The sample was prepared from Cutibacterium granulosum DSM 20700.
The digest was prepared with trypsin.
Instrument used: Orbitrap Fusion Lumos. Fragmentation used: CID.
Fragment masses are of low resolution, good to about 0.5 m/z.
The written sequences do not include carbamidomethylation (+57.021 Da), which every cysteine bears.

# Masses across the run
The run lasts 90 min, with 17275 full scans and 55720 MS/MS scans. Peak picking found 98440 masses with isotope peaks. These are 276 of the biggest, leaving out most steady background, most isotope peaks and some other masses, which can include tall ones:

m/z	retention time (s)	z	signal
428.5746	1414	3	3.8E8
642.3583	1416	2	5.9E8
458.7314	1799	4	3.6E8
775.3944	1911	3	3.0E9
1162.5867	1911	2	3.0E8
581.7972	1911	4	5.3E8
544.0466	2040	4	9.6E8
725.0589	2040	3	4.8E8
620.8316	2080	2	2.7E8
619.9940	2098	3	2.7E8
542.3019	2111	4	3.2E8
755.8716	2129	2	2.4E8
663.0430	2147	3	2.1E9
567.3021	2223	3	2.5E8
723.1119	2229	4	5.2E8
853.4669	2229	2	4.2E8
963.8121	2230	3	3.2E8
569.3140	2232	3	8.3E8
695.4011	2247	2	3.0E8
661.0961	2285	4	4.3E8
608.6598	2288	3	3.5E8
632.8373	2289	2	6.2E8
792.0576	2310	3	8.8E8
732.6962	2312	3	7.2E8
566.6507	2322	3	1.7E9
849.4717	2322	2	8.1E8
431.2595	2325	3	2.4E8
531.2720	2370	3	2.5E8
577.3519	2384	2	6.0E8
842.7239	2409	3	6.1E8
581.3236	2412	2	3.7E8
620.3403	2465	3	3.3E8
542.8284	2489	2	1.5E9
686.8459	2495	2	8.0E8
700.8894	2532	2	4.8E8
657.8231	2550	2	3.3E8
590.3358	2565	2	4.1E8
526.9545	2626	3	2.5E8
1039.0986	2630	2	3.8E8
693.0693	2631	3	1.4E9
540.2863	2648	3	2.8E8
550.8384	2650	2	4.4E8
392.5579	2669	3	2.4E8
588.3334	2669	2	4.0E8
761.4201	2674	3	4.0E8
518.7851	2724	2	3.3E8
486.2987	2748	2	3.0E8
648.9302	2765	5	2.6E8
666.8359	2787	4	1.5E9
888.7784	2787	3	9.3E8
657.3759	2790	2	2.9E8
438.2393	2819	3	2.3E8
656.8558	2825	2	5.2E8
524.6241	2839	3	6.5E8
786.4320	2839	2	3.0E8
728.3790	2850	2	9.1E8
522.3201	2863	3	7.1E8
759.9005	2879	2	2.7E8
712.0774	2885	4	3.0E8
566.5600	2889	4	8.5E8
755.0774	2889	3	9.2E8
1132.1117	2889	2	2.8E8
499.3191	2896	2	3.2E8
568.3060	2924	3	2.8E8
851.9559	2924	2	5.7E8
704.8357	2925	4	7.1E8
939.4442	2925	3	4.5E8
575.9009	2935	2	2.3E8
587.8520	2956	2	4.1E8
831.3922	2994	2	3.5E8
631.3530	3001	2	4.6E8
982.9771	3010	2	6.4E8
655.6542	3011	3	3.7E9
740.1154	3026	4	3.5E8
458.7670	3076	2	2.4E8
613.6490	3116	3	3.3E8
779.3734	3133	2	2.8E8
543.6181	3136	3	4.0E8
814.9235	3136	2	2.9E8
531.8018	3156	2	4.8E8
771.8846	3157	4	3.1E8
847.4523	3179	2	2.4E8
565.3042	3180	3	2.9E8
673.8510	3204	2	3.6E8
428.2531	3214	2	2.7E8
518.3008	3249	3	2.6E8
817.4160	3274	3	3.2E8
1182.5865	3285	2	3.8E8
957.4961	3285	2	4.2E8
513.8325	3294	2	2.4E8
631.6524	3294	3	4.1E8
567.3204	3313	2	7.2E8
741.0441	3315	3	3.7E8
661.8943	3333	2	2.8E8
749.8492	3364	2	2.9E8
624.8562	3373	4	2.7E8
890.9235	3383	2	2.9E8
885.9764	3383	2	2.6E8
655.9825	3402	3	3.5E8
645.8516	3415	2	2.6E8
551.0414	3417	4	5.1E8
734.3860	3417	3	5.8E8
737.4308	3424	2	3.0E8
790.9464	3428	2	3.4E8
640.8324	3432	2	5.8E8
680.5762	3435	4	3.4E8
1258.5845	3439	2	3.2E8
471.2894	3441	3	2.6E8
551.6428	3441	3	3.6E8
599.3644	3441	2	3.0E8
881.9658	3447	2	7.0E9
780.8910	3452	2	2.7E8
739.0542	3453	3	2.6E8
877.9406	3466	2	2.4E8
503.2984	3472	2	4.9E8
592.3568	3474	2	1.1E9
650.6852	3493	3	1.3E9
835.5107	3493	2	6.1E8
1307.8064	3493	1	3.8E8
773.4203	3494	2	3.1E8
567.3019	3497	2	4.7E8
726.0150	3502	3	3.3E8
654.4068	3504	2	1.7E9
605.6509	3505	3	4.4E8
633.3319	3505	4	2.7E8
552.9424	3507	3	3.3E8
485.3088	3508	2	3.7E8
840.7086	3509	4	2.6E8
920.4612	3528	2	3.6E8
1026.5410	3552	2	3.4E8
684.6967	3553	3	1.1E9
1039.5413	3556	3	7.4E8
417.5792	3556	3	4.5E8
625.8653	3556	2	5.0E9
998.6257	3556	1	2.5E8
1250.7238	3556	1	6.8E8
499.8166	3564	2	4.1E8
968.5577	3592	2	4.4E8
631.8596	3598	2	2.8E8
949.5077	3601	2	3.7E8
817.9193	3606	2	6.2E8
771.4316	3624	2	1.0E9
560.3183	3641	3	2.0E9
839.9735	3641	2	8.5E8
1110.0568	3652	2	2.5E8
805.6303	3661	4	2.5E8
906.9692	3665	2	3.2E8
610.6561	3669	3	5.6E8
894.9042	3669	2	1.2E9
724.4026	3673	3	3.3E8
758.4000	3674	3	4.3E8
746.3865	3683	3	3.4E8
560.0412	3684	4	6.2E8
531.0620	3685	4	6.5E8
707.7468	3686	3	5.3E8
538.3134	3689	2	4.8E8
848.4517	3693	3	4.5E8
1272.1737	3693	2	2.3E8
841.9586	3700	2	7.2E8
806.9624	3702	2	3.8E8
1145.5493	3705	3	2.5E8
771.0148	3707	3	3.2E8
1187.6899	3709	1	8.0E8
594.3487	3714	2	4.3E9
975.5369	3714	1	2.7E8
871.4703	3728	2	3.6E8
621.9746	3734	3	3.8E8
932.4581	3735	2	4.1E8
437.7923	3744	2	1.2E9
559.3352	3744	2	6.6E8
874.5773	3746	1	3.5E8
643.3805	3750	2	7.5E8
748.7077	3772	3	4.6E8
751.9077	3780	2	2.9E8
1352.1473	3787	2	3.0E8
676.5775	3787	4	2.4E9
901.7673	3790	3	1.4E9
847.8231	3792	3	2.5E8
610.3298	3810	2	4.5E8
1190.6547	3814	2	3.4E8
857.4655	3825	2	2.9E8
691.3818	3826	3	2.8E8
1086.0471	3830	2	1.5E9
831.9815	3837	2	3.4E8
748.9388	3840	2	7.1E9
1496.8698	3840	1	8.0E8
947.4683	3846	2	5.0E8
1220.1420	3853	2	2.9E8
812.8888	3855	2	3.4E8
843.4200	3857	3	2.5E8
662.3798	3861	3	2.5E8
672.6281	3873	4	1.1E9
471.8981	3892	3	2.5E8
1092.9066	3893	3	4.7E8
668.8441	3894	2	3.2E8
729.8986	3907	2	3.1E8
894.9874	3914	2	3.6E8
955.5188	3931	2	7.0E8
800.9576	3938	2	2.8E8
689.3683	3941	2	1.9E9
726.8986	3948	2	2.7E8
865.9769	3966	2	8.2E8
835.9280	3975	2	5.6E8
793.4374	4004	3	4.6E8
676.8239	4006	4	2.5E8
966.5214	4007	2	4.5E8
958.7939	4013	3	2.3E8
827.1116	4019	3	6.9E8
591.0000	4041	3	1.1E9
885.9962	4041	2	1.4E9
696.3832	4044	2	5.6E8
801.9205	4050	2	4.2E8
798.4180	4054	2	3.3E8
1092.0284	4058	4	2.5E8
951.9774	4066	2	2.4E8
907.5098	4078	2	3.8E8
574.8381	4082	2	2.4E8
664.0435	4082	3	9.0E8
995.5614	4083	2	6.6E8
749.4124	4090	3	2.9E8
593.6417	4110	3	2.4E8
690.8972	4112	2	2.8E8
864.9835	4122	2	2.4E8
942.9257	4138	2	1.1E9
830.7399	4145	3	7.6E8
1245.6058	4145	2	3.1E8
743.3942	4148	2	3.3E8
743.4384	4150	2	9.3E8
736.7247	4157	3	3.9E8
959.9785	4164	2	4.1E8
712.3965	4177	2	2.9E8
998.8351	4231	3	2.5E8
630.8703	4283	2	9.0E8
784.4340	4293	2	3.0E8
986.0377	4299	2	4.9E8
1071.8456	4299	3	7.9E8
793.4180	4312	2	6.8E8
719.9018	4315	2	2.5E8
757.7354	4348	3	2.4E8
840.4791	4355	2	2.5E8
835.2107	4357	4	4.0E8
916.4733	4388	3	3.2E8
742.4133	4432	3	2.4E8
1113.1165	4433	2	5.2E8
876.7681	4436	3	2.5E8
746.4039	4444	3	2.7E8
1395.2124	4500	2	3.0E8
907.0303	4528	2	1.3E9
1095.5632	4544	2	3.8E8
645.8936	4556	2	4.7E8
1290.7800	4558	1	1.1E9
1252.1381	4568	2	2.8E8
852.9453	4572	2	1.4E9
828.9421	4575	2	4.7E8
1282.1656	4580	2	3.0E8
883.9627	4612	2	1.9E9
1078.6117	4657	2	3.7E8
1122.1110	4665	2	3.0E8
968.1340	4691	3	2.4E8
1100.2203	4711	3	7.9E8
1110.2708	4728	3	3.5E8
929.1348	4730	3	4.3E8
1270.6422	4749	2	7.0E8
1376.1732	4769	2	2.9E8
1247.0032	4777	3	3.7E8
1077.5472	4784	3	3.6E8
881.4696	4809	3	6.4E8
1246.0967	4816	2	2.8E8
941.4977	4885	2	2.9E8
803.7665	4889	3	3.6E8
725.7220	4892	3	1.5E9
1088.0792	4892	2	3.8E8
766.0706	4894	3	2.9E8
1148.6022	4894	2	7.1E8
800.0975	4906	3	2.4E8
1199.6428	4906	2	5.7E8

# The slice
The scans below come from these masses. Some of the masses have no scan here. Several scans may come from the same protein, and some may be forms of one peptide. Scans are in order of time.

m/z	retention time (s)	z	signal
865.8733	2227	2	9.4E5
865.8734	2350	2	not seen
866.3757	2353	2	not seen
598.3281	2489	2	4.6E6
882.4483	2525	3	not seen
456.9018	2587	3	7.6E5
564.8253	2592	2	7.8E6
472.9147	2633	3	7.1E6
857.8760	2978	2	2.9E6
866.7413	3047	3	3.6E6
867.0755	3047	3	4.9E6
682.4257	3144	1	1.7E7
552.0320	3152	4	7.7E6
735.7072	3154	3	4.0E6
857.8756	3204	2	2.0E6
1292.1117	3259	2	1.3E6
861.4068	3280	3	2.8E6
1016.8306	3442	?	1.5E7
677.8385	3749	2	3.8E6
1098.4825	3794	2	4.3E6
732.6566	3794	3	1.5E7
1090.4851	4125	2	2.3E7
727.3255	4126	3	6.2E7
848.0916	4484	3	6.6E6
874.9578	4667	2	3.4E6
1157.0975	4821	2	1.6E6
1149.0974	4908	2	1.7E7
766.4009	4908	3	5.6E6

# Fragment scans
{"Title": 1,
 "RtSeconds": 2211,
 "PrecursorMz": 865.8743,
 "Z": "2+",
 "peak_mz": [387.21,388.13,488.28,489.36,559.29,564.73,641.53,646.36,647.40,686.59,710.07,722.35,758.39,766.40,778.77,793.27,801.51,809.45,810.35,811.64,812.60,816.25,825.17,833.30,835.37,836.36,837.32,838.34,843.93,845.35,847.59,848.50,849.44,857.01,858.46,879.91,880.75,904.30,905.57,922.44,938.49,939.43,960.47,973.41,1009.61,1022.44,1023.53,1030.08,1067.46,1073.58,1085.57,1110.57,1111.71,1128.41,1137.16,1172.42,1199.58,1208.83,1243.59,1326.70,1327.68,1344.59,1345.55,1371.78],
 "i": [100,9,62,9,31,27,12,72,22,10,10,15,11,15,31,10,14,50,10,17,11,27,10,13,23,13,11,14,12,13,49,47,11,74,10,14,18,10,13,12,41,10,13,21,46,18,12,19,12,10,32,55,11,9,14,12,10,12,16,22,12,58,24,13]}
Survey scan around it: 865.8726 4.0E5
Peptide matches:
  MDINM(ox)TAEYSATPDR: good
  M(ox)DINMTAEYSATPDR: speculative
From: DUF2505 domain-containing protein (L860_03615, A0A9X5LUC2)
Labelled peaks, assuming the first:
387.21  y3
388.13  y3 13C
488.28  y4
489.36  y4 13C
559.29  y5
646.36  y6
647.40  y6 13C
686.59  y12²⁺
722.35  b6
793.27  b7
809.45  y7
810.35  y7 13C
857.01  precursor-H2O²⁺
922.44  b8
938.49  y8
939.43  y8 13C
1009.61  y9
1067.46  b9-H2O
1085.57  b9
1110.57  y10
1111.71  y10 13C
1172.42  b10
1243.59  b11
1344.59  b12
1345.55  b12 13C

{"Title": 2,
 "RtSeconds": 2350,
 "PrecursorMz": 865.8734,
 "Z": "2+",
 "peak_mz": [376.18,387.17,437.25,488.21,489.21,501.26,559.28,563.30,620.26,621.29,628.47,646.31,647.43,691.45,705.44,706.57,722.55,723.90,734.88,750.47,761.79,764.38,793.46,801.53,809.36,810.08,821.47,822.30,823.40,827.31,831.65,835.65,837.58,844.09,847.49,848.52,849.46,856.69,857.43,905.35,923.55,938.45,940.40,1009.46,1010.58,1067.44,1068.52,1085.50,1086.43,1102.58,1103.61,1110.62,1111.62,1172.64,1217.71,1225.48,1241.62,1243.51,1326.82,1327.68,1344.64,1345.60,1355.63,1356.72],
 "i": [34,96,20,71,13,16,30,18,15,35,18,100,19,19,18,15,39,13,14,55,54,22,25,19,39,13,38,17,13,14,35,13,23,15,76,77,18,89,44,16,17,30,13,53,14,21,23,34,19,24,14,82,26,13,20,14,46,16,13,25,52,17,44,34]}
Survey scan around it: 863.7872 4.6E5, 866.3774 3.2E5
Same precursor as scan 1, but 2 min later. A modification may sit on another residue here, which would move the fragments between the two sites. The peaks in common include that scan's y3, y4, y5, y6, y7, y8, y9 and y10.
Peptide matches:
  M(ox)DINMTAEYSATPDR: firm
From: DUF2505 domain-containing protein (L860_03615, A0A9X5LUC2)
Labelled peaks:
376.18  b3
387.17  y3
488.21  y4
489.21  y4 13C
559.28  y5
621.29  b5
646.31  y6
647.43  y6 13C
734.88  y13²⁺
793.46  b7
809.36  y7
856.69  precursor-H2O²⁺
905.35  b8-NH3
938.45  y8
1009.46  y9
1010.58  y9 13C
1067.44  b9-H2O
1068.52  b9-NH3
1085.50  b9
1086.43  b9 13C
1110.62  y10
1111.62  y10 13C
1225.48  b11-H2O
1241.62  y11
1243.51  b11
1344.64  b12
1345.60  b12 13C
1355.63  y12
1356.72  y12 13C

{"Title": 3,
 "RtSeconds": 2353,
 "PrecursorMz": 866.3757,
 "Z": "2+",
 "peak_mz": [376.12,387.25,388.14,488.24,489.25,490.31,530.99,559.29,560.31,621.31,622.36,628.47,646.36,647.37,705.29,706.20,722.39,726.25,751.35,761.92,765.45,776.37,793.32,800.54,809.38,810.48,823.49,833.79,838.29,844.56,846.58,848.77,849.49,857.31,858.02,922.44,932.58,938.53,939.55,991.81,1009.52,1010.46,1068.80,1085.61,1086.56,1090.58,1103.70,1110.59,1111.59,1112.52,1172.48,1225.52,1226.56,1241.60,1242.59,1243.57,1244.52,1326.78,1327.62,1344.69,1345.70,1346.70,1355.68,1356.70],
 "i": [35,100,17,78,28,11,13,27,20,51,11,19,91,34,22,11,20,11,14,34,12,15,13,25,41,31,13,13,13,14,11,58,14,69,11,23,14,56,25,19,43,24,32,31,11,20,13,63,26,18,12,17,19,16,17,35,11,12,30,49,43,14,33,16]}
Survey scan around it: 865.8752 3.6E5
Peptide matches:
  M(ox)DINMTAEYSATPDR selected as M+1: firm
From: DUF2505 domain-containing protein (L860_03615, A0A9X5LUC2)
Labelled peaks:
376.12  b3
387.25  y3
388.14  y3 13C
488.24  y4
489.25  y4 13C
559.29  y5
621.31  b5
622.36  b5 13C
646.36  y6
647.37  y6 13C
705.29  b6-NH3
706.20  b6-NH3 13C
722.39  b6
776.37  b7-NH3
793.32  b7
809.38  y7
857.31  precursor-H2O²⁺
922.44  b8
938.53  y8
939.55  y8 13C
1009.52  y9
1010.46  y9 13C
1085.61  b9
1086.56  b9 13C
1110.59  y10
1111.59  y10 13C
1172.48  b10
1225.52  b11-H2O
1226.56  b11-NH3
1241.60  y11
1243.57  b11
1244.52  b11 13C
1327.62  b12-NH3
1344.69  b12
1345.70  b12 13C
1355.68  y12
1356.70  y12 13C

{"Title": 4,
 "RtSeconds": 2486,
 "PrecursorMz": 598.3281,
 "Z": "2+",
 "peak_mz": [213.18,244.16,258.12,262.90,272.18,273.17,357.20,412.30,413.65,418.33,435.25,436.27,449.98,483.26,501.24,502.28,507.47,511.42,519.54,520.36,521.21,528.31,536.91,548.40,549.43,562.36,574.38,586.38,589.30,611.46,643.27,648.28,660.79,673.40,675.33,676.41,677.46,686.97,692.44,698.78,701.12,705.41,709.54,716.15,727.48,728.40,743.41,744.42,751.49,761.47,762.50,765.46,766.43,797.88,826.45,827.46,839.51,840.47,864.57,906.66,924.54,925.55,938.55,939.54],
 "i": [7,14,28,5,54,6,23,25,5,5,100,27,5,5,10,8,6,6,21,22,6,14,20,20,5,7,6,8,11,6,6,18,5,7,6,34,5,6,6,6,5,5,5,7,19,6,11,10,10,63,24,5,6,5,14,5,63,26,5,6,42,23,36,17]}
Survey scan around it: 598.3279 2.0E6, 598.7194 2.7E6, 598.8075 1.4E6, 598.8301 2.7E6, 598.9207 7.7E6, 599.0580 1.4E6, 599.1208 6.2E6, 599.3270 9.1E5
Peptide matches:
  SAVVYQIYPR: firm
From: Alpha-glucosidase/amylase family protein (H641_08090, U1EV41)
Labelled peaks:
258.12  b3
272.18  y2
357.20  b4
418.33  y3-NH3
435.25  y3
436.27  y3 13C
519.54  y8²⁺
520.36  b5
521.21  b5 13C
548.40  y4
549.43  y4 13C
589.30  precursor-H2O²⁺
648.28  b6
676.41  y5
677.46  y5 13C
743.41  b7-H2O
761.47  b7
762.50  b7 13C
839.51  y6
840.47  y6 13C
924.54  b8
925.55  b8 13C
938.55  y7
939.54  y7 13C

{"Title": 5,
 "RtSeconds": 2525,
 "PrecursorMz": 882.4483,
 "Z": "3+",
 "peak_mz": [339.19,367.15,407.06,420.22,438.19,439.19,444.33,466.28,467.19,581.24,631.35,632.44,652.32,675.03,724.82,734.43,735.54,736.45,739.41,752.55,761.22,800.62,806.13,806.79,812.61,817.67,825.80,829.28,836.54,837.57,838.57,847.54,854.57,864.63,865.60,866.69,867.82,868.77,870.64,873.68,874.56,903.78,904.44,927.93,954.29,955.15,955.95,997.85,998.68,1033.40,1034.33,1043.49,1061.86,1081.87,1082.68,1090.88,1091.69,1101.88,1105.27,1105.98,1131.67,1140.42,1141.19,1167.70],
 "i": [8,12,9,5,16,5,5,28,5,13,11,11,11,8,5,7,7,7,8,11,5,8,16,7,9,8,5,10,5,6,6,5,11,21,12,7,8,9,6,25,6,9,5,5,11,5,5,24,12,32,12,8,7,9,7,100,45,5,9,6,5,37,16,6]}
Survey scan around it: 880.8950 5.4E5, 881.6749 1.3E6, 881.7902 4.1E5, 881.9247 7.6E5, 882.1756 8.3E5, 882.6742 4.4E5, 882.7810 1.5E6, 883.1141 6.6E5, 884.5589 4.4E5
Peptide matches:
  GGDHVDASTATWVIGNHDVIRPATR: firm
From: Alpha-glucosidase/amylase family protein (H641_08090, U1EV41)
Labelled peaks:
367.15  b4
407.06  y7²⁺
438.19  a5
444.33  y4
466.28  b5
467.19  b5 13C
581.24  b6
652.32  b7
675.03  y12²⁺
734.43  b15²⁺
739.41  b8
806.13  y22³⁺
812.61  y7
817.67  y14²⁺
903.78  y16²⁺
954.29  y17²⁺
997.85  y18²⁺
1033.40  y19²⁺
1090.88  y20²⁺
1140.42  y21²⁺

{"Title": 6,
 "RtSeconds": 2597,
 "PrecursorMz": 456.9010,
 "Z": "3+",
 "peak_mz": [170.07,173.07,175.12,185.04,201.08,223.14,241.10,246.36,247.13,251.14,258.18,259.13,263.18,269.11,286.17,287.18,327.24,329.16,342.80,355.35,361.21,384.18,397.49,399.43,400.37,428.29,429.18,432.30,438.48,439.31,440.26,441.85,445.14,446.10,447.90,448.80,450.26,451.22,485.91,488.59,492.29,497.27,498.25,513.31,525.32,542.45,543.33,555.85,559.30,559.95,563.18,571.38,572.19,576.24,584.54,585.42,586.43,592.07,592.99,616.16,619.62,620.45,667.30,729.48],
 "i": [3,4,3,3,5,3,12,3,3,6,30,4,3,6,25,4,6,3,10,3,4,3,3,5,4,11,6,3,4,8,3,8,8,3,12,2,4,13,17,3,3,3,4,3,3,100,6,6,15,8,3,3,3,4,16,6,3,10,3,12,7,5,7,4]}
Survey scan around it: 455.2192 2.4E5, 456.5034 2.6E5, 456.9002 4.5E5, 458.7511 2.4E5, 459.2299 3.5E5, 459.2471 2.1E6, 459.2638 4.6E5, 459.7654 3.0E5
Peptide matches:
  WVIDGCLAAHAR: firm
From: Alpha-glucosidase/amylase family protein (H641_08090, U1EV41)
Labelled peaks:
175.12  y1
258.18  a2
286.17  b2
428.29  y8²⁺
451.22  precursor-H2O³⁺
485.91  y9²⁺
525.32  y5
542.45  y10²⁺
571.38  b5
592.07  y11²⁺

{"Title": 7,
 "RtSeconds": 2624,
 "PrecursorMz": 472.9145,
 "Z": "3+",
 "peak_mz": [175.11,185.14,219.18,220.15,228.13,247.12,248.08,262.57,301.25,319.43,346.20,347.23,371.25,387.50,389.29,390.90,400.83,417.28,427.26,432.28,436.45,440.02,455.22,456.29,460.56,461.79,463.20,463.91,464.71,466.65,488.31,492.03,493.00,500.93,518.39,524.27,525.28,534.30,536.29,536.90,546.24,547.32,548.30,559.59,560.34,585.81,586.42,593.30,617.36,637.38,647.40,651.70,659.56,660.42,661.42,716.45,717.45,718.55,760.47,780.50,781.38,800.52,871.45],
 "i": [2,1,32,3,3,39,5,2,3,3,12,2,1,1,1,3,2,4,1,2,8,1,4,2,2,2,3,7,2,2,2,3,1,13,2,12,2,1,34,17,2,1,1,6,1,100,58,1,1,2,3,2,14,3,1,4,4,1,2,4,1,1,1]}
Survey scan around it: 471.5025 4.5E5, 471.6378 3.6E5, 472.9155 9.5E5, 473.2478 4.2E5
Peptide matches:
  VFVAEAYLPHDR: firm
From: Alpha-glucosidase/amylase family protein (H641_08090, U1EV41)
Labelled peaks:
219.18  a2
247.12  b2
346.20  b3
417.28  b4
436.45  y7²⁺
500.93  y8²⁺
524.27  y4
525.28  y4 13C
536.29  y9²⁺
546.24  b5
585.81  y10²⁺
659.56  y11²⁺
780.50  b7
781.38  b7 13C

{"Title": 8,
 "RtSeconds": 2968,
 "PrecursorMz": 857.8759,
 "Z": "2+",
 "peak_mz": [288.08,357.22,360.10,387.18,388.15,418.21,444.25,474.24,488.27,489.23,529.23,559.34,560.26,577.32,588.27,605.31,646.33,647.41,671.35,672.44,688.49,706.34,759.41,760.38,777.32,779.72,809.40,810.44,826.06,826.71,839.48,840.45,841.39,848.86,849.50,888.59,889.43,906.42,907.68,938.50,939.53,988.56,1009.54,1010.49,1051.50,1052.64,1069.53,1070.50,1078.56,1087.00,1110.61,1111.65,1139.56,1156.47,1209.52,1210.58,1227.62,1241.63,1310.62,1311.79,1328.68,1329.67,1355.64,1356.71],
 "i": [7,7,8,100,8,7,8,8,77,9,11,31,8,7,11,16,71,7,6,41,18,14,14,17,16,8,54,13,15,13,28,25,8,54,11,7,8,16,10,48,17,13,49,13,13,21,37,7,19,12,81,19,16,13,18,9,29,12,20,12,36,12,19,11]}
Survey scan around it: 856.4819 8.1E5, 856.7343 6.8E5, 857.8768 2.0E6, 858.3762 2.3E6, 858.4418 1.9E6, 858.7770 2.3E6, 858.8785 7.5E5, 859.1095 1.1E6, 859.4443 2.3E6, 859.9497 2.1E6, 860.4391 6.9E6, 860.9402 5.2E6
Relative to scan 2, this peptide measures about 15.99 Da lighter. Recurring here: that scan's y5, y6, y7, y8, y9, y10, y11 and y12. Shifted by that mass: scan 2's b3 to 360.10, b5 to 605.31, b7 to 777.32, b9 to 1069.53, b11 to 1227.62.
Peptide matches:
  MDINMTAEYSATPDR: firm
From: DUF2505 domain-containing protein (L860_03615, A0A9X5LUC2)
Labelled peaks:
360.10  b3
387.18  y3
388.15  y3 13C
474.24  b4
488.27  y4
489.23  y4 13C
559.34  y5
560.26  y5 13C
577.32  a5
588.27  b5-NH3
605.31  b5
646.33  y6
647.41  y6 13C
688.49  b6-H2O
706.34  b6
759.41  b7-H2O
760.38  b7-NH3
777.32  b7
809.40  y7
810.44  y7 13C
848.86  precursor-H2O²⁺
888.59  b8-H2O
889.43  b8-NH3
906.42  b8
938.50  y8
939.53  y8 13C
1009.54  y9
1010.49  y9 13C
1051.50  b9-H2O
1069.53  b9
1070.50  b9 13C
1110.61  y10
1111.65  y10 13C
1139.56  b10-NH3
1156.47  b10
1209.52  b11-H2O
1227.62  b11
1241.63  y11
1310.62  b12-H2O
1311.79  b12-H2O 13C
1328.68  b12
1329.67  b12 13C
1355.64  y12
1356.71  y12 13C

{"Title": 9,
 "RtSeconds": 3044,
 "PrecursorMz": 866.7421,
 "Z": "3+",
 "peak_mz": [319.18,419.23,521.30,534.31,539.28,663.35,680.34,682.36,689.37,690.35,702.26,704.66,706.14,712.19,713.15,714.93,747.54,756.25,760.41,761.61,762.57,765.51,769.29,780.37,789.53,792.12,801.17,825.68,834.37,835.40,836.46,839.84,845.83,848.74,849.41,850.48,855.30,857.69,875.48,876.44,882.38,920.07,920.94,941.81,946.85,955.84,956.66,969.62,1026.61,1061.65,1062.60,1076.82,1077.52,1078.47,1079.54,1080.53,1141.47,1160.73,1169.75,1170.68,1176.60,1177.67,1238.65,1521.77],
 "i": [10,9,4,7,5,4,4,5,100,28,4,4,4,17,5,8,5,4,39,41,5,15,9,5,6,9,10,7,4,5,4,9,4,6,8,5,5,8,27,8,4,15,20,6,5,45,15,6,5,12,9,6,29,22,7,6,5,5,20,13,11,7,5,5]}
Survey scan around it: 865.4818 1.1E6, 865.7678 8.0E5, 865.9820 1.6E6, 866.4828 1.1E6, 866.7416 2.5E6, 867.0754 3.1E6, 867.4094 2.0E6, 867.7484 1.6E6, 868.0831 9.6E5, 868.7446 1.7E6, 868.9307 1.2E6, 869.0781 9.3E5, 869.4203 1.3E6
Peptide matches:
  FIGETLQM(ox)HHDLVWDAPASDGSR: fair
  FIGETLQMHHDLVW(ox)DAPASDGSR: speculative
From: DUF2505 domain-containing protein (L860_03615, A0A9X5LUC2)
Labelled peaks, assuming the first:
319.18  y3
419.23  a4
521.30  y5
663.35  b11²⁺
689.37  y7
690.35  y7 13C
760.41  y8
769.29  b13²⁺
789.53  b7
875.48  y9
876.44  y9 13C
920.07  b15²⁺
955.84  b16²⁺
969.62  y17²⁺
1061.65  y10
1062.60  y10 13C
1076.82  y19²⁺
1169.75  y21²⁺

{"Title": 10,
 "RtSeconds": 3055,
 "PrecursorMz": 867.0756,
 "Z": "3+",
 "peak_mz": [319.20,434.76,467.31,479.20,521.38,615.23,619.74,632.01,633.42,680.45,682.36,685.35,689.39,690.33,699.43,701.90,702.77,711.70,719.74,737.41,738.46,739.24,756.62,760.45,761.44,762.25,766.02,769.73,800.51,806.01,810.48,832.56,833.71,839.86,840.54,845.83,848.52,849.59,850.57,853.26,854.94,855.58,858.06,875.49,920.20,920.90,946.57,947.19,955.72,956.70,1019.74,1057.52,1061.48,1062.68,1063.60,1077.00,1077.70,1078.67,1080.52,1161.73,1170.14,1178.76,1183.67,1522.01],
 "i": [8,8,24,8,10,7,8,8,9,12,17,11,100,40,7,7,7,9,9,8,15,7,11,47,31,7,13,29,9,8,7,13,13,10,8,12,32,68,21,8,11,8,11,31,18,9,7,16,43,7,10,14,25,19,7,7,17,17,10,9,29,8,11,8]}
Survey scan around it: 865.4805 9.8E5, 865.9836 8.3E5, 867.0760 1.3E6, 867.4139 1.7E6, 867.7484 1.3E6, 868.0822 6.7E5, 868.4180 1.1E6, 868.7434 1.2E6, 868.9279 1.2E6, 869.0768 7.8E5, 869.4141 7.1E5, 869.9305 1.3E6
Peptide matches:
  FIGETLQM(ox)HHDLVWDAPASDGSR selected as M+1: fair
  FIGETLQ(deam)M(ox)HHDLVWDAPASDGSR: speculative
  FIGETLQMHHDLVW(ox)DAPASDGSR selected as M+1: speculative
From: DUF2505 domain-containing protein (L860_03615, A0A9X5LUC2)
Labelled peaks, assuming the first:
319.20  y3
521.38  y5
633.42  a6
689.39  y7
690.33  y7 13C
719.74  b12²⁺
760.45  y8
769.73  b13²⁺
875.49  y9
920.20  b15²⁺
946.57  b16-H2O²⁺
955.72  b16²⁺
1061.48  y10

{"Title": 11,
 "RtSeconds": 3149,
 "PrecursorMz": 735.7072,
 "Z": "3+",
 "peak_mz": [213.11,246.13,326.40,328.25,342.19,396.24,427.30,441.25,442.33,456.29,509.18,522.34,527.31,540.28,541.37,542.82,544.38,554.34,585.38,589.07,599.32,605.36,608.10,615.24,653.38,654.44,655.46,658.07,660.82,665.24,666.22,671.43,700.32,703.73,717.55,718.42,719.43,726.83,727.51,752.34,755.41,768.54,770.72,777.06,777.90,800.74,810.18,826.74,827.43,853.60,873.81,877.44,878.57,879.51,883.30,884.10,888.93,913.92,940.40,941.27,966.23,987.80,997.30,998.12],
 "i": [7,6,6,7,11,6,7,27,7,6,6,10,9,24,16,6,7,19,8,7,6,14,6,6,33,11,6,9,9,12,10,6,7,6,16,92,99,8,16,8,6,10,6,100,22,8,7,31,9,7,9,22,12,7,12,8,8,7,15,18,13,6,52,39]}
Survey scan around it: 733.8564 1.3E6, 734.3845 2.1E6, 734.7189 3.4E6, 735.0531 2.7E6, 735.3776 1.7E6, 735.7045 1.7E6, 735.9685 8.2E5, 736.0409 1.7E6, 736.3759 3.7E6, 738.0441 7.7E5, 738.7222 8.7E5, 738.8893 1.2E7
Peptide matches:
  VLIDLVPNHCSSQHPWFR: good
From: Alpha-glucosidase/amylase family protein (H641_08090, U1EV41)
Labelled peaks:
213.11  b2
326.40  b3
441.25  b4
442.33  b4 13C
554.34  b5
605.36  y4
653.38  b6
654.44  b6 13C
665.24  y16³⁺
671.43  y10²⁺
719.43  y11-H2O²⁺
777.06  y12²⁺
826.74  y13²⁺
883.30  y14²⁺
940.40  y15²⁺ or y7-NH3
997.30  y16²⁺

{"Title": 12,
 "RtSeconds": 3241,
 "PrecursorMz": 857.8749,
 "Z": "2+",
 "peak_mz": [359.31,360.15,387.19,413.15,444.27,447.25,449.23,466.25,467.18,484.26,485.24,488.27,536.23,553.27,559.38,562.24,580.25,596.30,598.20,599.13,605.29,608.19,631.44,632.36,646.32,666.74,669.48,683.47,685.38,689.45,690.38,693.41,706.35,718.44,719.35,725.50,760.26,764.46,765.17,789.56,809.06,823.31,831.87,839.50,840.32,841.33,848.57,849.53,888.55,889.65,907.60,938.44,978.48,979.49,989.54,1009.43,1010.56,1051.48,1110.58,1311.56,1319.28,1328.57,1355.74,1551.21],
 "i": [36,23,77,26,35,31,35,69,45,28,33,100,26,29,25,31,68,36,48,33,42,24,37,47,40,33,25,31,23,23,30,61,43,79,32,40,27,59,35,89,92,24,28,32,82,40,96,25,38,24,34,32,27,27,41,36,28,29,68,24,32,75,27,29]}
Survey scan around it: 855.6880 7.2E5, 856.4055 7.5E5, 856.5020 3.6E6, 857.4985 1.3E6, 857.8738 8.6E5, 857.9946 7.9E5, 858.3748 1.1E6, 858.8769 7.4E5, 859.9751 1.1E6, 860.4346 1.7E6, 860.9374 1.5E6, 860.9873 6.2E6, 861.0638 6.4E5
Same precursor as scan 8, but 5 min later. Shared peaks include scan 8's y3, y4, y5, y6, y8, y9, y10 and y12.
Peptide matches:
  MDINMTAEYSATPDR: firm
From: DUF2505 domain-containing protein (L860_03615, A0A9X5LUC2)
Labelled peaks:
360.15  b3
387.19  y3
488.27  y4
559.38  y5
605.29  b5
646.32  y6
669.48  y12-H2O²⁺
706.35  b6
760.26  b7-NH3
938.44  y8
1009.43  y9
1010.56  y9 13C
1051.48  b9-H2O
1110.58  y10
1311.56  b12-NH3
1328.57  b12
1355.74  y12

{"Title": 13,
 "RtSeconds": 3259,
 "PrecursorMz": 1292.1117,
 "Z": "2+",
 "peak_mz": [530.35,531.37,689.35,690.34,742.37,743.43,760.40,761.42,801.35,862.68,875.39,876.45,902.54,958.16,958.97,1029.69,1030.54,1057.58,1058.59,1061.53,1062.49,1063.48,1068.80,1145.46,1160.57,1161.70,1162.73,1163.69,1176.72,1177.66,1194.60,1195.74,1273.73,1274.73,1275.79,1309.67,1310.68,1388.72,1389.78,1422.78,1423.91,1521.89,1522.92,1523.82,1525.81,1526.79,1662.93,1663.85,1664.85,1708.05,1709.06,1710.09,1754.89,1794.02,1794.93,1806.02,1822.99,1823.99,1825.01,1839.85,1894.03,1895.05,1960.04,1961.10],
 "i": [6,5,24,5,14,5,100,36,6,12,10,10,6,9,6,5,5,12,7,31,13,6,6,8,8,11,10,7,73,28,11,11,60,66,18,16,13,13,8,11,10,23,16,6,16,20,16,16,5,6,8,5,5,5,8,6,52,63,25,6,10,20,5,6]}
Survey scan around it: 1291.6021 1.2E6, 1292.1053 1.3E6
Peptide matches:
  FIGETLQMHHDLVWDAPASDGSR selected as M+1: firm
From: DUF2505 domain-containing protein (L860_03615, A0A9X5LUC2)
Labelled peaks:
530.35  b5-H2O
689.35  y7
690.34  y7 13C
742.37  y8-H2O
760.40  y8
761.42  y8 13C
875.39  y9
902.54  b8-H2O
1029.69  a9
1057.58  b9
1058.59  b9 13C
1061.53  y10
1062.49  y10 13C
1068.80  y19²⁺
1160.57  y11
1161.70  y21²⁺
1176.72  b10-H2O
1194.60  b10
1273.73  y12
1309.67  b11
1310.68  b11 13C
1388.72  y13
1389.78  y13 13C
1422.78  b12
1423.91  b12 13C
1521.89  b13
1522.92  b13 13C
1525.81  y14
1662.93  y15
1663.85  y15 13C
1708.05  b14
1709.06  b14 13C
1794.02  y16
1794.93  a15
1806.02  b15-NH3
1822.99  b15
1823.99  b15 13C
1894.03  b16

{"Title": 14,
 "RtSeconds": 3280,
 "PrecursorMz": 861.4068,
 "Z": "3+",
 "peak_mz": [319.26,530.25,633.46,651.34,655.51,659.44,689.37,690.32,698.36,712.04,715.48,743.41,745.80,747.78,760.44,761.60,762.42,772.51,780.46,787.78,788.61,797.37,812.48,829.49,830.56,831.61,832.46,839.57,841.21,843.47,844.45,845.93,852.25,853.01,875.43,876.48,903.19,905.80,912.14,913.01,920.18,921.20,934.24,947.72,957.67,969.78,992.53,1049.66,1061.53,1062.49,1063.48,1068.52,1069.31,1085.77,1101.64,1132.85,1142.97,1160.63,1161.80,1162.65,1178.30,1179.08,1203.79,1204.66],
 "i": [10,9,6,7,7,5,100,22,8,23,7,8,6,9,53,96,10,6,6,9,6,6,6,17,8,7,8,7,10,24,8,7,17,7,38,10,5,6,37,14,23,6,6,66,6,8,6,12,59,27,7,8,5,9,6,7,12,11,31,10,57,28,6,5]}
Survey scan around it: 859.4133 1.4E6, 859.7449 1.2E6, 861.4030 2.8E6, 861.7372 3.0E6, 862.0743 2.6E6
Peptide matches:
  FIGETLQMHHDLVWDAPASDGSR: firm
From: DUF2505 domain-containing protein (L860_03615, A0A9X5LUC2)
Labelled peaks:
319.26  y3
530.25  b5-H2O
633.46  a6
655.51  b11²⁺
689.37  y7
690.32  y7 13C
712.04  b12²⁺
743.41  y8-NH3
760.44  y8
761.60  b13²⁺
772.51  b7-NH3
875.43  y9
876.48  y9 13C
912.14  b15²⁺
947.72  b16²⁺
1061.53  y10
1062.49  y10 13C
1068.52  y19²⁺
1160.63  y11
1161.80  y21²⁺

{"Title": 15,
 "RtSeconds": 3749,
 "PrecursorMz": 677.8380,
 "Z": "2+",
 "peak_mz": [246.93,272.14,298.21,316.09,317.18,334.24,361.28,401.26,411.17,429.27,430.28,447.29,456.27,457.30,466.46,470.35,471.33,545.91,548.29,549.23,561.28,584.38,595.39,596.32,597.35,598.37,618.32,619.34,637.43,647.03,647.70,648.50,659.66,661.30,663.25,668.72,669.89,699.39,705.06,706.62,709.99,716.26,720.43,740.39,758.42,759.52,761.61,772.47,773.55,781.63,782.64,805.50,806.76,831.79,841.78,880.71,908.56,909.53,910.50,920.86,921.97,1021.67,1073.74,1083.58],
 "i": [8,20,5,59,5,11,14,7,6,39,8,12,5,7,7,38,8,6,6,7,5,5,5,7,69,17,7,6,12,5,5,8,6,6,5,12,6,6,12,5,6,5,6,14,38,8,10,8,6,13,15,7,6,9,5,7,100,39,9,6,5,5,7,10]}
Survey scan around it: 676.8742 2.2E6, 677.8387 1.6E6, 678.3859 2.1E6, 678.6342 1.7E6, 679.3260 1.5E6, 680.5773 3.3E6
Peptide matches:
  DMSLPDVPIDPR: firm
From: Alpha-glucosidase/amylase family protein (H641_08090, U1EV41)
Labelled peaks:
272.14  y2
316.09  b3-H2O
334.24  b3
429.27  b4-H2O
430.28  b4-H2O 13C
447.29  b4
597.35  y5
598.37  y5 13C
668.72  precursor-H2O²⁺
740.39  b7-H2O
758.42  b7
759.52  b7 13C
908.56  y8
909.53  y8 13C
1021.67  y9
1083.58  b10

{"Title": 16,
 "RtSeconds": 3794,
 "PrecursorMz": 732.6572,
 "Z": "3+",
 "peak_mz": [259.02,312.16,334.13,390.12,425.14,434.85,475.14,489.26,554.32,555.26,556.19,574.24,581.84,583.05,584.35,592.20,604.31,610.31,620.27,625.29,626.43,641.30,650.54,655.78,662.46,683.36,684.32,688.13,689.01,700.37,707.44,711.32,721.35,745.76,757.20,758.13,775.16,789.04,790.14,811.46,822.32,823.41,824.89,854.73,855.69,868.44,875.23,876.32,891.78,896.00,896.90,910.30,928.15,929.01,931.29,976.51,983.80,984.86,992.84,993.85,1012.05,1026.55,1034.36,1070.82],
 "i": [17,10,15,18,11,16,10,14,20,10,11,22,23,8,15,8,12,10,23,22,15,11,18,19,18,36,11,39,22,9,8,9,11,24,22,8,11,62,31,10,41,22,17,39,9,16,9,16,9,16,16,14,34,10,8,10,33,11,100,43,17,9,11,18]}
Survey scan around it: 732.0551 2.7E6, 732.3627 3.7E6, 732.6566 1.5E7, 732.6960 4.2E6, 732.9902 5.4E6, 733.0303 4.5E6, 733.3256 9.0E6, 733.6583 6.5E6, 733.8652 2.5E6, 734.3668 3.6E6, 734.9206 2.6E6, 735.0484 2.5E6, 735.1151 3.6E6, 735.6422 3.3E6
Peptide matches:
  VIEM(ox)MSDPDWWTDVYHR: good
From: DUF2505 domain-containing protein (L860_03615, A0A9X5LUC2)
Labelled peaks:
312.16  y2
475.14  y3
489.26  b4
574.24  y4
581.84  y8²⁺
592.20  a5
620.27  b5
688.13  y10²⁺
789.04  y12²⁺
822.32  b7
823.41  b7 13C
854.73  y13²⁺
928.15  y14²⁺
976.51  y7
992.84  y15²⁺
1034.36  b9

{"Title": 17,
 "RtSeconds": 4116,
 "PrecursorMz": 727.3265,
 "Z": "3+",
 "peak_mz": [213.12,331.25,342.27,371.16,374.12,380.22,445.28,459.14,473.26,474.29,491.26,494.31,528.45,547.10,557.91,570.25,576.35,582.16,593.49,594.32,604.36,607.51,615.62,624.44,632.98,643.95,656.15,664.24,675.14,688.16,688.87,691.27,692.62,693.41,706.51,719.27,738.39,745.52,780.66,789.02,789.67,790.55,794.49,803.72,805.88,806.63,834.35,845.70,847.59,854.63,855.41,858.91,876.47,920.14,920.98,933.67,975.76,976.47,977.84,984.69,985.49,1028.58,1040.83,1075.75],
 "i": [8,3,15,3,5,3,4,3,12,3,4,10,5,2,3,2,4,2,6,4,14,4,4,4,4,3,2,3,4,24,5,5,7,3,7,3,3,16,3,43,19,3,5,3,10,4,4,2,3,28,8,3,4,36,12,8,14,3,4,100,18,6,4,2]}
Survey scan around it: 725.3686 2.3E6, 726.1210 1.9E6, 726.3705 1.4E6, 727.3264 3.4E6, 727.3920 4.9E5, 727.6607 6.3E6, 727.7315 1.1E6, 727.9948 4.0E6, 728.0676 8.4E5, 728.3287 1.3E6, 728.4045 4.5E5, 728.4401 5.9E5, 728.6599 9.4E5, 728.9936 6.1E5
Compared with scan 16, this peptide measures about 15.99 Da lighter. Recurring here: scan 16's y7, y10²⁺, y12²⁺ and y13²⁺. Shifted by that mass, divided by the ion's charge: scan 16's b4 to 473.26, b5 to 604.36, y14²⁺ to 920.14, y15²⁺ to 984.69.
Peptide matches:
  VIEMMSDPDWWTDVYHR: firm
From: DUF2505 domain-containing protein (L860_03615, A0A9X5LUC2)
Labelled peaks:
213.12  b2
342.27  b3
473.26  b4
474.29  b4 13C
604.36  b5
688.16  y10²⁺
691.27  b6
745.52  y11²⁺
789.02  y12²⁺
854.63  y13²⁺
920.14  y14²⁺
975.76  y15-H2O²⁺ or y15-NH3²⁺
976.47  y7
984.69  y15²⁺

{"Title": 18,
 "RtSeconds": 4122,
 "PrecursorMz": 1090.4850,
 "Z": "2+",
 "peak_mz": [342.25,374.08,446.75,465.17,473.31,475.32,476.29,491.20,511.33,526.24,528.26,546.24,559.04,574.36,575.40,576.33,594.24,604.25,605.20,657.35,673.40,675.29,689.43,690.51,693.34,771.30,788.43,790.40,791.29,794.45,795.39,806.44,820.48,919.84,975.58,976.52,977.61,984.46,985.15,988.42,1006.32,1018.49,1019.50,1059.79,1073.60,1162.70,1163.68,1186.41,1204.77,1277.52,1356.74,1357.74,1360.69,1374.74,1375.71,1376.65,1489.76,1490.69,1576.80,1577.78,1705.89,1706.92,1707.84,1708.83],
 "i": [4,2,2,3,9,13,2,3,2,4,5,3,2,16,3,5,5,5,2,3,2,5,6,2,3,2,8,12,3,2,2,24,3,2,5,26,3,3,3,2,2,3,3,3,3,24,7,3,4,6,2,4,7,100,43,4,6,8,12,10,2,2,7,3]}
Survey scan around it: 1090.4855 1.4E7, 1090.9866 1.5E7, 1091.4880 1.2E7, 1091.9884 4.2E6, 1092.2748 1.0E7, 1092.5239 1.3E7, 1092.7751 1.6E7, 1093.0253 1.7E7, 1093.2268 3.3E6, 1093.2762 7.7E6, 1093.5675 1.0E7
The same neutral mass as scan 17, in a different charge state and at about the same time. Shared peaks include that scan's b3, b4, b5, y7 and y15²⁺.
Peptide matches:
  VIEMMSDPDWWTDVYHR: firm
From: DUF2505 domain-containing protein (L860_03615, A0A9X5LUC2)
Labelled peaks:
342.25  b3
473.31  b4
475.32  y3
476.29  y3 13C
574.36  y4
575.40  y4 13C
576.33  a5
604.25  b5
605.20  b5 13C
673.40  b6-H2O
689.43  y5
690.51  y5 13C
788.43  b7-H2O
790.40  y6
791.29  y6 13C
806.44  b7
976.52  y7
977.61  y7 13C
984.46  y15²⁺
1018.49  b9
1162.70  y8
1163.68  y8 13C
1356.74  y10-H2O
1357.74  y10-NH3
1374.74  y10
1375.71  y10 13C
1489.76  y11
1576.80  y12
1577.78  y12 13C
1705.89  b14
1706.92  b14 13C
1707.84  y13
1708.83  y13 13C

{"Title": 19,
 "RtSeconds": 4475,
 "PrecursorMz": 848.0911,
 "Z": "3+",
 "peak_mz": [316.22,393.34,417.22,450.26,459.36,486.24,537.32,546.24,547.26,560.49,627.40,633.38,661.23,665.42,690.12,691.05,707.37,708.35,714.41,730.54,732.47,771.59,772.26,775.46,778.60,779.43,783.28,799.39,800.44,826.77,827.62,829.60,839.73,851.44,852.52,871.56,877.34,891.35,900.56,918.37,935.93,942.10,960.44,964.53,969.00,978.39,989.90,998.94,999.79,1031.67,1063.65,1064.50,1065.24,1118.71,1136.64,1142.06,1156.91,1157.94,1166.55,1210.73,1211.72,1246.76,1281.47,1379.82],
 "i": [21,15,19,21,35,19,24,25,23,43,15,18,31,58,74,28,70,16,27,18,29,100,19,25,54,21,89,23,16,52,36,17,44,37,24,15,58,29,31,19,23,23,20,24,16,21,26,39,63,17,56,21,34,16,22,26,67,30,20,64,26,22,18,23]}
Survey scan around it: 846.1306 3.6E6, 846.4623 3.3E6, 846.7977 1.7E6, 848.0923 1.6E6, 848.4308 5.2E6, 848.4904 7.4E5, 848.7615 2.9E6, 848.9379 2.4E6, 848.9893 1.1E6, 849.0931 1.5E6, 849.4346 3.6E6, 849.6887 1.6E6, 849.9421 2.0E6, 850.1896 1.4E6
Peptide matches:
  MVWEDETSWPALAGVAGHVLAFR: firm
From: Alpha-glucosidase/amylase family protein (H641_08090, U1EV41)
Labelled peaks:
393.34  y3
417.22  b3
546.24  b4
661.23  b5
690.12  y14²⁺
714.41  b12-H2O²⁺
771.59  y21³⁺
772.26  b6-H2O
778.60  b14-H2O²⁺
783.28  y15²⁺
799.39  y7
826.77  y16²⁺
877.34  y17²⁺
891.35  b7
960.44  b8-H2O or b18-H2O²⁺
978.39  b8
998.94  y19²⁺
1063.65  y20²⁺
1156.91  y21²⁺
1210.73  y12
1211.72  y12 13C

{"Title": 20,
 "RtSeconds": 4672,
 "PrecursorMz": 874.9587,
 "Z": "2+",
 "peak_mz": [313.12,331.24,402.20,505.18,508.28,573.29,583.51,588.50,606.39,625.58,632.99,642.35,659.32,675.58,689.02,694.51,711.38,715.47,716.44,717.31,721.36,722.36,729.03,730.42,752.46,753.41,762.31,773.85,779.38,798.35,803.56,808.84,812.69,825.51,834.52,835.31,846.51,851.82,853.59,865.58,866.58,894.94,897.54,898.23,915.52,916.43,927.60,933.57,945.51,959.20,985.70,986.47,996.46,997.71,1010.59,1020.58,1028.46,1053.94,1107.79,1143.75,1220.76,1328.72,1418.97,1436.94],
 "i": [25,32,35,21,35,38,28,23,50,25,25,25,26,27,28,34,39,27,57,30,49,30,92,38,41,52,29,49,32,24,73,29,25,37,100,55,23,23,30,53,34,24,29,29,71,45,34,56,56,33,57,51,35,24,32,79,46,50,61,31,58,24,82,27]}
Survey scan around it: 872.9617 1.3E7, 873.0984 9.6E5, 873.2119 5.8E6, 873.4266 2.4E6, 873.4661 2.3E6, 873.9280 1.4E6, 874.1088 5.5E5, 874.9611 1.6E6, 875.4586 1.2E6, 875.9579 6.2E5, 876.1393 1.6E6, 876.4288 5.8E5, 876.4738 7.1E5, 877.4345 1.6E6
Peptide matches:
  NVVDTLSSVLDTMGVAK: firm
From: Methylmalonyl-CoA mutase small subunit (H641_07692, U1GBT3)
Labelled peaks:
313.12  b3
505.18  y5
606.39  y6
642.35  b6
711.38  b7-H2O
721.36  y7
722.36  y7 13C
798.35  b8-H2O
834.52  y8
897.54  b9-H2O
915.52  b9
916.43  b9 13C
933.57  y9
1010.59  b10-H2O
1020.58  y10
1107.79  y11
1143.75  b11
1220.76  y12
1436.94  y14

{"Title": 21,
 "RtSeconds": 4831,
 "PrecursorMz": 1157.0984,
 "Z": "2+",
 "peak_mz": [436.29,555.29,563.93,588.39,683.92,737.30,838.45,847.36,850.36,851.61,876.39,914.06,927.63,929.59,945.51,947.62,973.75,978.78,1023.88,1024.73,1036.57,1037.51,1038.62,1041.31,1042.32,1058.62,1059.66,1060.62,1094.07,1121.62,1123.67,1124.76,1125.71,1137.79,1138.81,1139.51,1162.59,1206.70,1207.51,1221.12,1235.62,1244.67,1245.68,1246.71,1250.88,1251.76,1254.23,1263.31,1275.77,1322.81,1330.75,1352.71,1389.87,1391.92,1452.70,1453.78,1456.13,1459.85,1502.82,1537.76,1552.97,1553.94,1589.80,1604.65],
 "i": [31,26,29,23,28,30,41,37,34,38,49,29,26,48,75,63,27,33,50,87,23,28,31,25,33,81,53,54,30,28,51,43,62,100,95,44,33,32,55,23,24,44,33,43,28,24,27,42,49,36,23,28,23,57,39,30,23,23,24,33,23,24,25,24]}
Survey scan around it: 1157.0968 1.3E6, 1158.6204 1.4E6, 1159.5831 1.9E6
Peptide matches:
  VFLGMNVVDTLSSVLDTM(ox)GVAK selected as M+1: tentative
  VFLGMN(deam)VVDTLSSVLDTM(ox)GVAK: speculative
From: Methylmalonyl-CoA mutase small subunit (H641_07692, U1GBT3), if the peptide is right
Labelled peaks, assuming the first:
737.30  y7
850.36  y8
1036.57  y10
1058.62  b10-H2O
1059.66  b10-H2O 13C
1123.67  y11
1124.76  y11 13C
1452.70  y14
1453.78  y14 13C

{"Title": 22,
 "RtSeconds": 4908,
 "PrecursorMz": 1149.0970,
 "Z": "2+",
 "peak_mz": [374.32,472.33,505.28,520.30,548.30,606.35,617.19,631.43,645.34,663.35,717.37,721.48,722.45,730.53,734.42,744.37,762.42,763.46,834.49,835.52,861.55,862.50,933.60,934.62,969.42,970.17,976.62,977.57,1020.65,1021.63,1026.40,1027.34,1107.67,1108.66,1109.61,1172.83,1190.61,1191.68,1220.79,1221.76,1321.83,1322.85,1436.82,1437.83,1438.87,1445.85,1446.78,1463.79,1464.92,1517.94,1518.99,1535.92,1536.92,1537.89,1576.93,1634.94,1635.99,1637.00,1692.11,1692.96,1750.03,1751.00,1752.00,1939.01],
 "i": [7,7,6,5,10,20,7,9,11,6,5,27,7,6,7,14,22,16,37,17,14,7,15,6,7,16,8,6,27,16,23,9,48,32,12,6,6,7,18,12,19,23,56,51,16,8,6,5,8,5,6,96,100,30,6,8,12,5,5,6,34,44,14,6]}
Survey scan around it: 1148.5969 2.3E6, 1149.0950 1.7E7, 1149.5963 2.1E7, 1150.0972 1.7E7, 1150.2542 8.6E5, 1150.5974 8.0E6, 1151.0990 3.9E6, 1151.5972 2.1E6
Compared with scan 20, the neutral mass is about 548.28 Da heavier. The peaks in common include that scan's y6, y7, y8, y9, y10, y11, y12 and y14. Shifted by that mass: scan 20's b3 to 861.55 (b8 here), b6 to 1190.61 (b11 here), b9 to 1463.79 (b14 here), b11 to 1692.11 (b16 here).
Peptide matches:
  VFLGMN(deam)VVDTLSSVLDTMGVAK: firm
From: Methylmalonyl-CoA mutase small subunit (H641_07692, U1GBT3)
Labelled peaks:
374.32  y4
505.28  y5
520.30  a5
548.30  b5
606.35  y6
645.34  b6-H2O
663.35  b6
721.48  y7
722.45  y7 13C
734.42  a7
744.37  b7-H2O
762.42  b7
834.49  y8
835.52  y8 13C
861.55  b8
862.50  b8 13C
933.60  y9
934.62  y9 13C
976.62  b9
977.57  b9 13C
1020.65  y10
1021.63  y10 13C
1026.40  y20²⁺
1107.67  y11
1108.66  y11 13C
1172.83  b11-H2O
1190.61  b11
1220.79  y12
1221.76  y12 13C
1321.83  y13
1436.82  y14
1437.83  y14 13C
1445.85  b14-H2O
1463.79  b14
1517.94  y15-H2O
1518.99  y15-NH3
1535.92  y15
1536.92  y15 13C
1576.93  b15
1634.94  y16
1692.11  b16
1692.96  b16 13C
1750.03  y17
1751.00  y17 13C

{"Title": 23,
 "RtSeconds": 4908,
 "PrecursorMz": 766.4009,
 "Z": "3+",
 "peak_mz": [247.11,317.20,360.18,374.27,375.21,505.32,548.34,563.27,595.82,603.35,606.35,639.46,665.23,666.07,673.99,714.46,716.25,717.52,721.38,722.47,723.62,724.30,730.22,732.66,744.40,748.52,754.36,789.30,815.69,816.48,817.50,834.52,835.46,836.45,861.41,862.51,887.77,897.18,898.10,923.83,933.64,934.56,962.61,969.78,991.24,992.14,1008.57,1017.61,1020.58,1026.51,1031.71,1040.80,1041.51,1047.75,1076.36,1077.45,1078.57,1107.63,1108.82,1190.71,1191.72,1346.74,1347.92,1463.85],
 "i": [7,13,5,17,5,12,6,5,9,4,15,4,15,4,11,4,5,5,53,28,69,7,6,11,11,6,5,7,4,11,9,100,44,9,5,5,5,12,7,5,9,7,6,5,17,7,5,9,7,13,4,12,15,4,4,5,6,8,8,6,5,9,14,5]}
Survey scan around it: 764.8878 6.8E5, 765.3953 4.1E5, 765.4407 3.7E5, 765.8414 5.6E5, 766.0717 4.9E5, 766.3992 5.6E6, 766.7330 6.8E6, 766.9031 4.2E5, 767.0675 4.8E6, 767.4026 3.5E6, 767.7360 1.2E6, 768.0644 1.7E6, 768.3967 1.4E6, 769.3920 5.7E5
Same neutral mass as scan 22, in a different charge state and at about the same time. Recurring here: scan 22's y5, y6, y7, y8, y9, y10, y11 and y20²⁺.
Peptide matches:
  VFLGMN(deam)VVDTLSSVLDTMGVAK: good
From: Methylmalonyl-CoA mutase small subunit (H641_07692, U1GBT3)
Labelled peaks:
247.11  b2
317.20  y3
360.18  b3
374.27  y4
375.21  y4 13C
505.32  y5
548.34  b5
595.82  b11²⁺
606.35  y6
639.46  b12²⁺
673.99  b13-H2O²⁺
721.38  y7
722.47  y7 13C
723.62  b14-H2O²⁺
732.66  b14²⁺
744.40  b7-H2O
816.48  y8-H2O
834.52  y8
835.46  y8 13C
861.41  b8
897.18  b17²⁺
933.64  y9
934.56  y9 13C
962.61  b18²⁺
969.78  y19²⁺
991.24  b19²⁺
1020.58  y10
1026.51  y20²⁺
1031.71  b20-H2O²⁺
1040.80  b20²⁺
1077.45  b10
1107.63  y11
1190.71  b11
1191.72  b11 13C
1346.74  b13-H2O
1463.85  b14

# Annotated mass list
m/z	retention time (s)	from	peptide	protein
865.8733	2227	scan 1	MDINM(ox)TAEYSATPDR (site uncertain)	DUF2505 domain-containing protein (A0A9X5LUC2)
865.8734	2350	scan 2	M(ox)DINMTAEYSATPDR	DUF2505 domain-containing protein (A0A9X5LUC2)
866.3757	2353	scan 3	M(ox)DINMTAEYSATPDR selected as M+1	DUF2505 domain-containing protein (A0A9X5LUC2)
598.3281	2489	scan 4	SAVVYQIYPR	Alpha-glucosidase/amylase family protein (U1EV41)
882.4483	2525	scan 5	GGDHVDASTATWVIGNHDVIRPATR	Alpha-glucosidase/amylase family protein (U1EV41)
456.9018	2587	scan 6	WVIDGCLAAHAR	Alpha-glucosidase/amylase family protein (U1EV41)
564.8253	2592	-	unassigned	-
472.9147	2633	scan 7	VFVAEAYLPHDR	Alpha-glucosidase/amylase family protein (U1EV41)
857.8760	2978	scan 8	MDINMTAEYSATPDR	DUF2505 domain-containing protein (A0A9X5LUC2)
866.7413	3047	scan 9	FIGETLQM(ox)HHDLVWDAPASDGSR (site uncertain)	DUF2505 domain-containing protein (A0A9X5LUC2)
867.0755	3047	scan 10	FIGETLQM(ox)HHDLVWDAPASDGSR selected as M+1 (modification uncertain)	DUF2505 domain-containing protein (A0A9X5LUC2)
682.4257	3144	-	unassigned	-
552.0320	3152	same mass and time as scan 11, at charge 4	VLIDLVPNHCSSQHPWFR	Alpha-glucosidase/amylase family protein (U1EV41)
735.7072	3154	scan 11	VLIDLVPNHCSSQHPWFR	Alpha-glucosidase/amylase family protein (U1EV41)
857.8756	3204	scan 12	MDINMTAEYSATPDR	DUF2505 domain-containing protein (A0A9X5LUC2)
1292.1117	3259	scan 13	FIGETLQMHHDLVWDAPASDGSR selected as M+1	DUF2505 domain-containing protein (A0A9X5LUC2)
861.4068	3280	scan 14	FIGETLQMHHDLVWDAPASDGSR	DUF2505 domain-containing protein (A0A9X5LUC2)
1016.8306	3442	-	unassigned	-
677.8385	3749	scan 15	DMSLPDVPIDPR	Alpha-glucosidase/amylase family protein (U1EV41)
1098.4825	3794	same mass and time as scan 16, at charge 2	VIEM(ox)MSDPDWWTDVYHR	DUF2505 domain-containing protein (A0A9X5LUC2)
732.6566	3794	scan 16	VIEM(ox)MSDPDWWTDVYHR	DUF2505 domain-containing protein (A0A9X5LUC2)
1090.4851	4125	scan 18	VIEMMSDPDWWTDVYHR	DUF2505 domain-containing protein (A0A9X5LUC2)
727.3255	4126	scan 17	VIEMMSDPDWWTDVYHR	DUF2505 domain-containing protein (A0A9X5LUC2)
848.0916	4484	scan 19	MVWEDETSWPALAGVAGHVLAFR	Alpha-glucosidase/amylase family protein (U1EV41)
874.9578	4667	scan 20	NVVDTLSSVLDTMGVAK	Methylmalonyl-CoA mutase small subunit (U1GBT3)
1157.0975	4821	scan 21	VFLGMNVVDTLSSVLDTM(ox)GVAK selected as M+1 (only a guess)	Methylmalonyl-CoA mutase small subunit (U1GBT3), if the peptide is right
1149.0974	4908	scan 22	VFLGMN(deam)VVDTLSSVLDTMGVAK	Methylmalonyl-CoA mutase small subunit (U1GBT3)
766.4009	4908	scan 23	VFLGMN(deam)VVDTLSSVLDTMGVAK	Methylmalonyl-CoA mutase small subunit (U1GBT3)

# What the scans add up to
- Scans 1, 2, 3, 8, 9, 10, 12, 13, 14, 16, 17 and 18: 3 peptides of DUF2505 domain-containing protein (L860_03615, A0A9X5LUC2). These scans cover residues 1-32 and 62-84 of its 157 residues.
- Scans 4, 5, 6, 7, 11, 15 and 19: 7 peptides of Alpha-glucosidase/amylase family protein (H641_08090, U1EV41). These scans cover residues 79-88, 166-183, 286-297, 340-351, 381-392, 415-439 and 592-614 of its 678 residues.
- Scans 20, 22 and 23: 2 peptides of Methylmalonyl-CoA mutase small subunit (H641_07692, U1GBT3). These scans cover residues 614-635 of its 635 residues. Scan 21 may belong here too.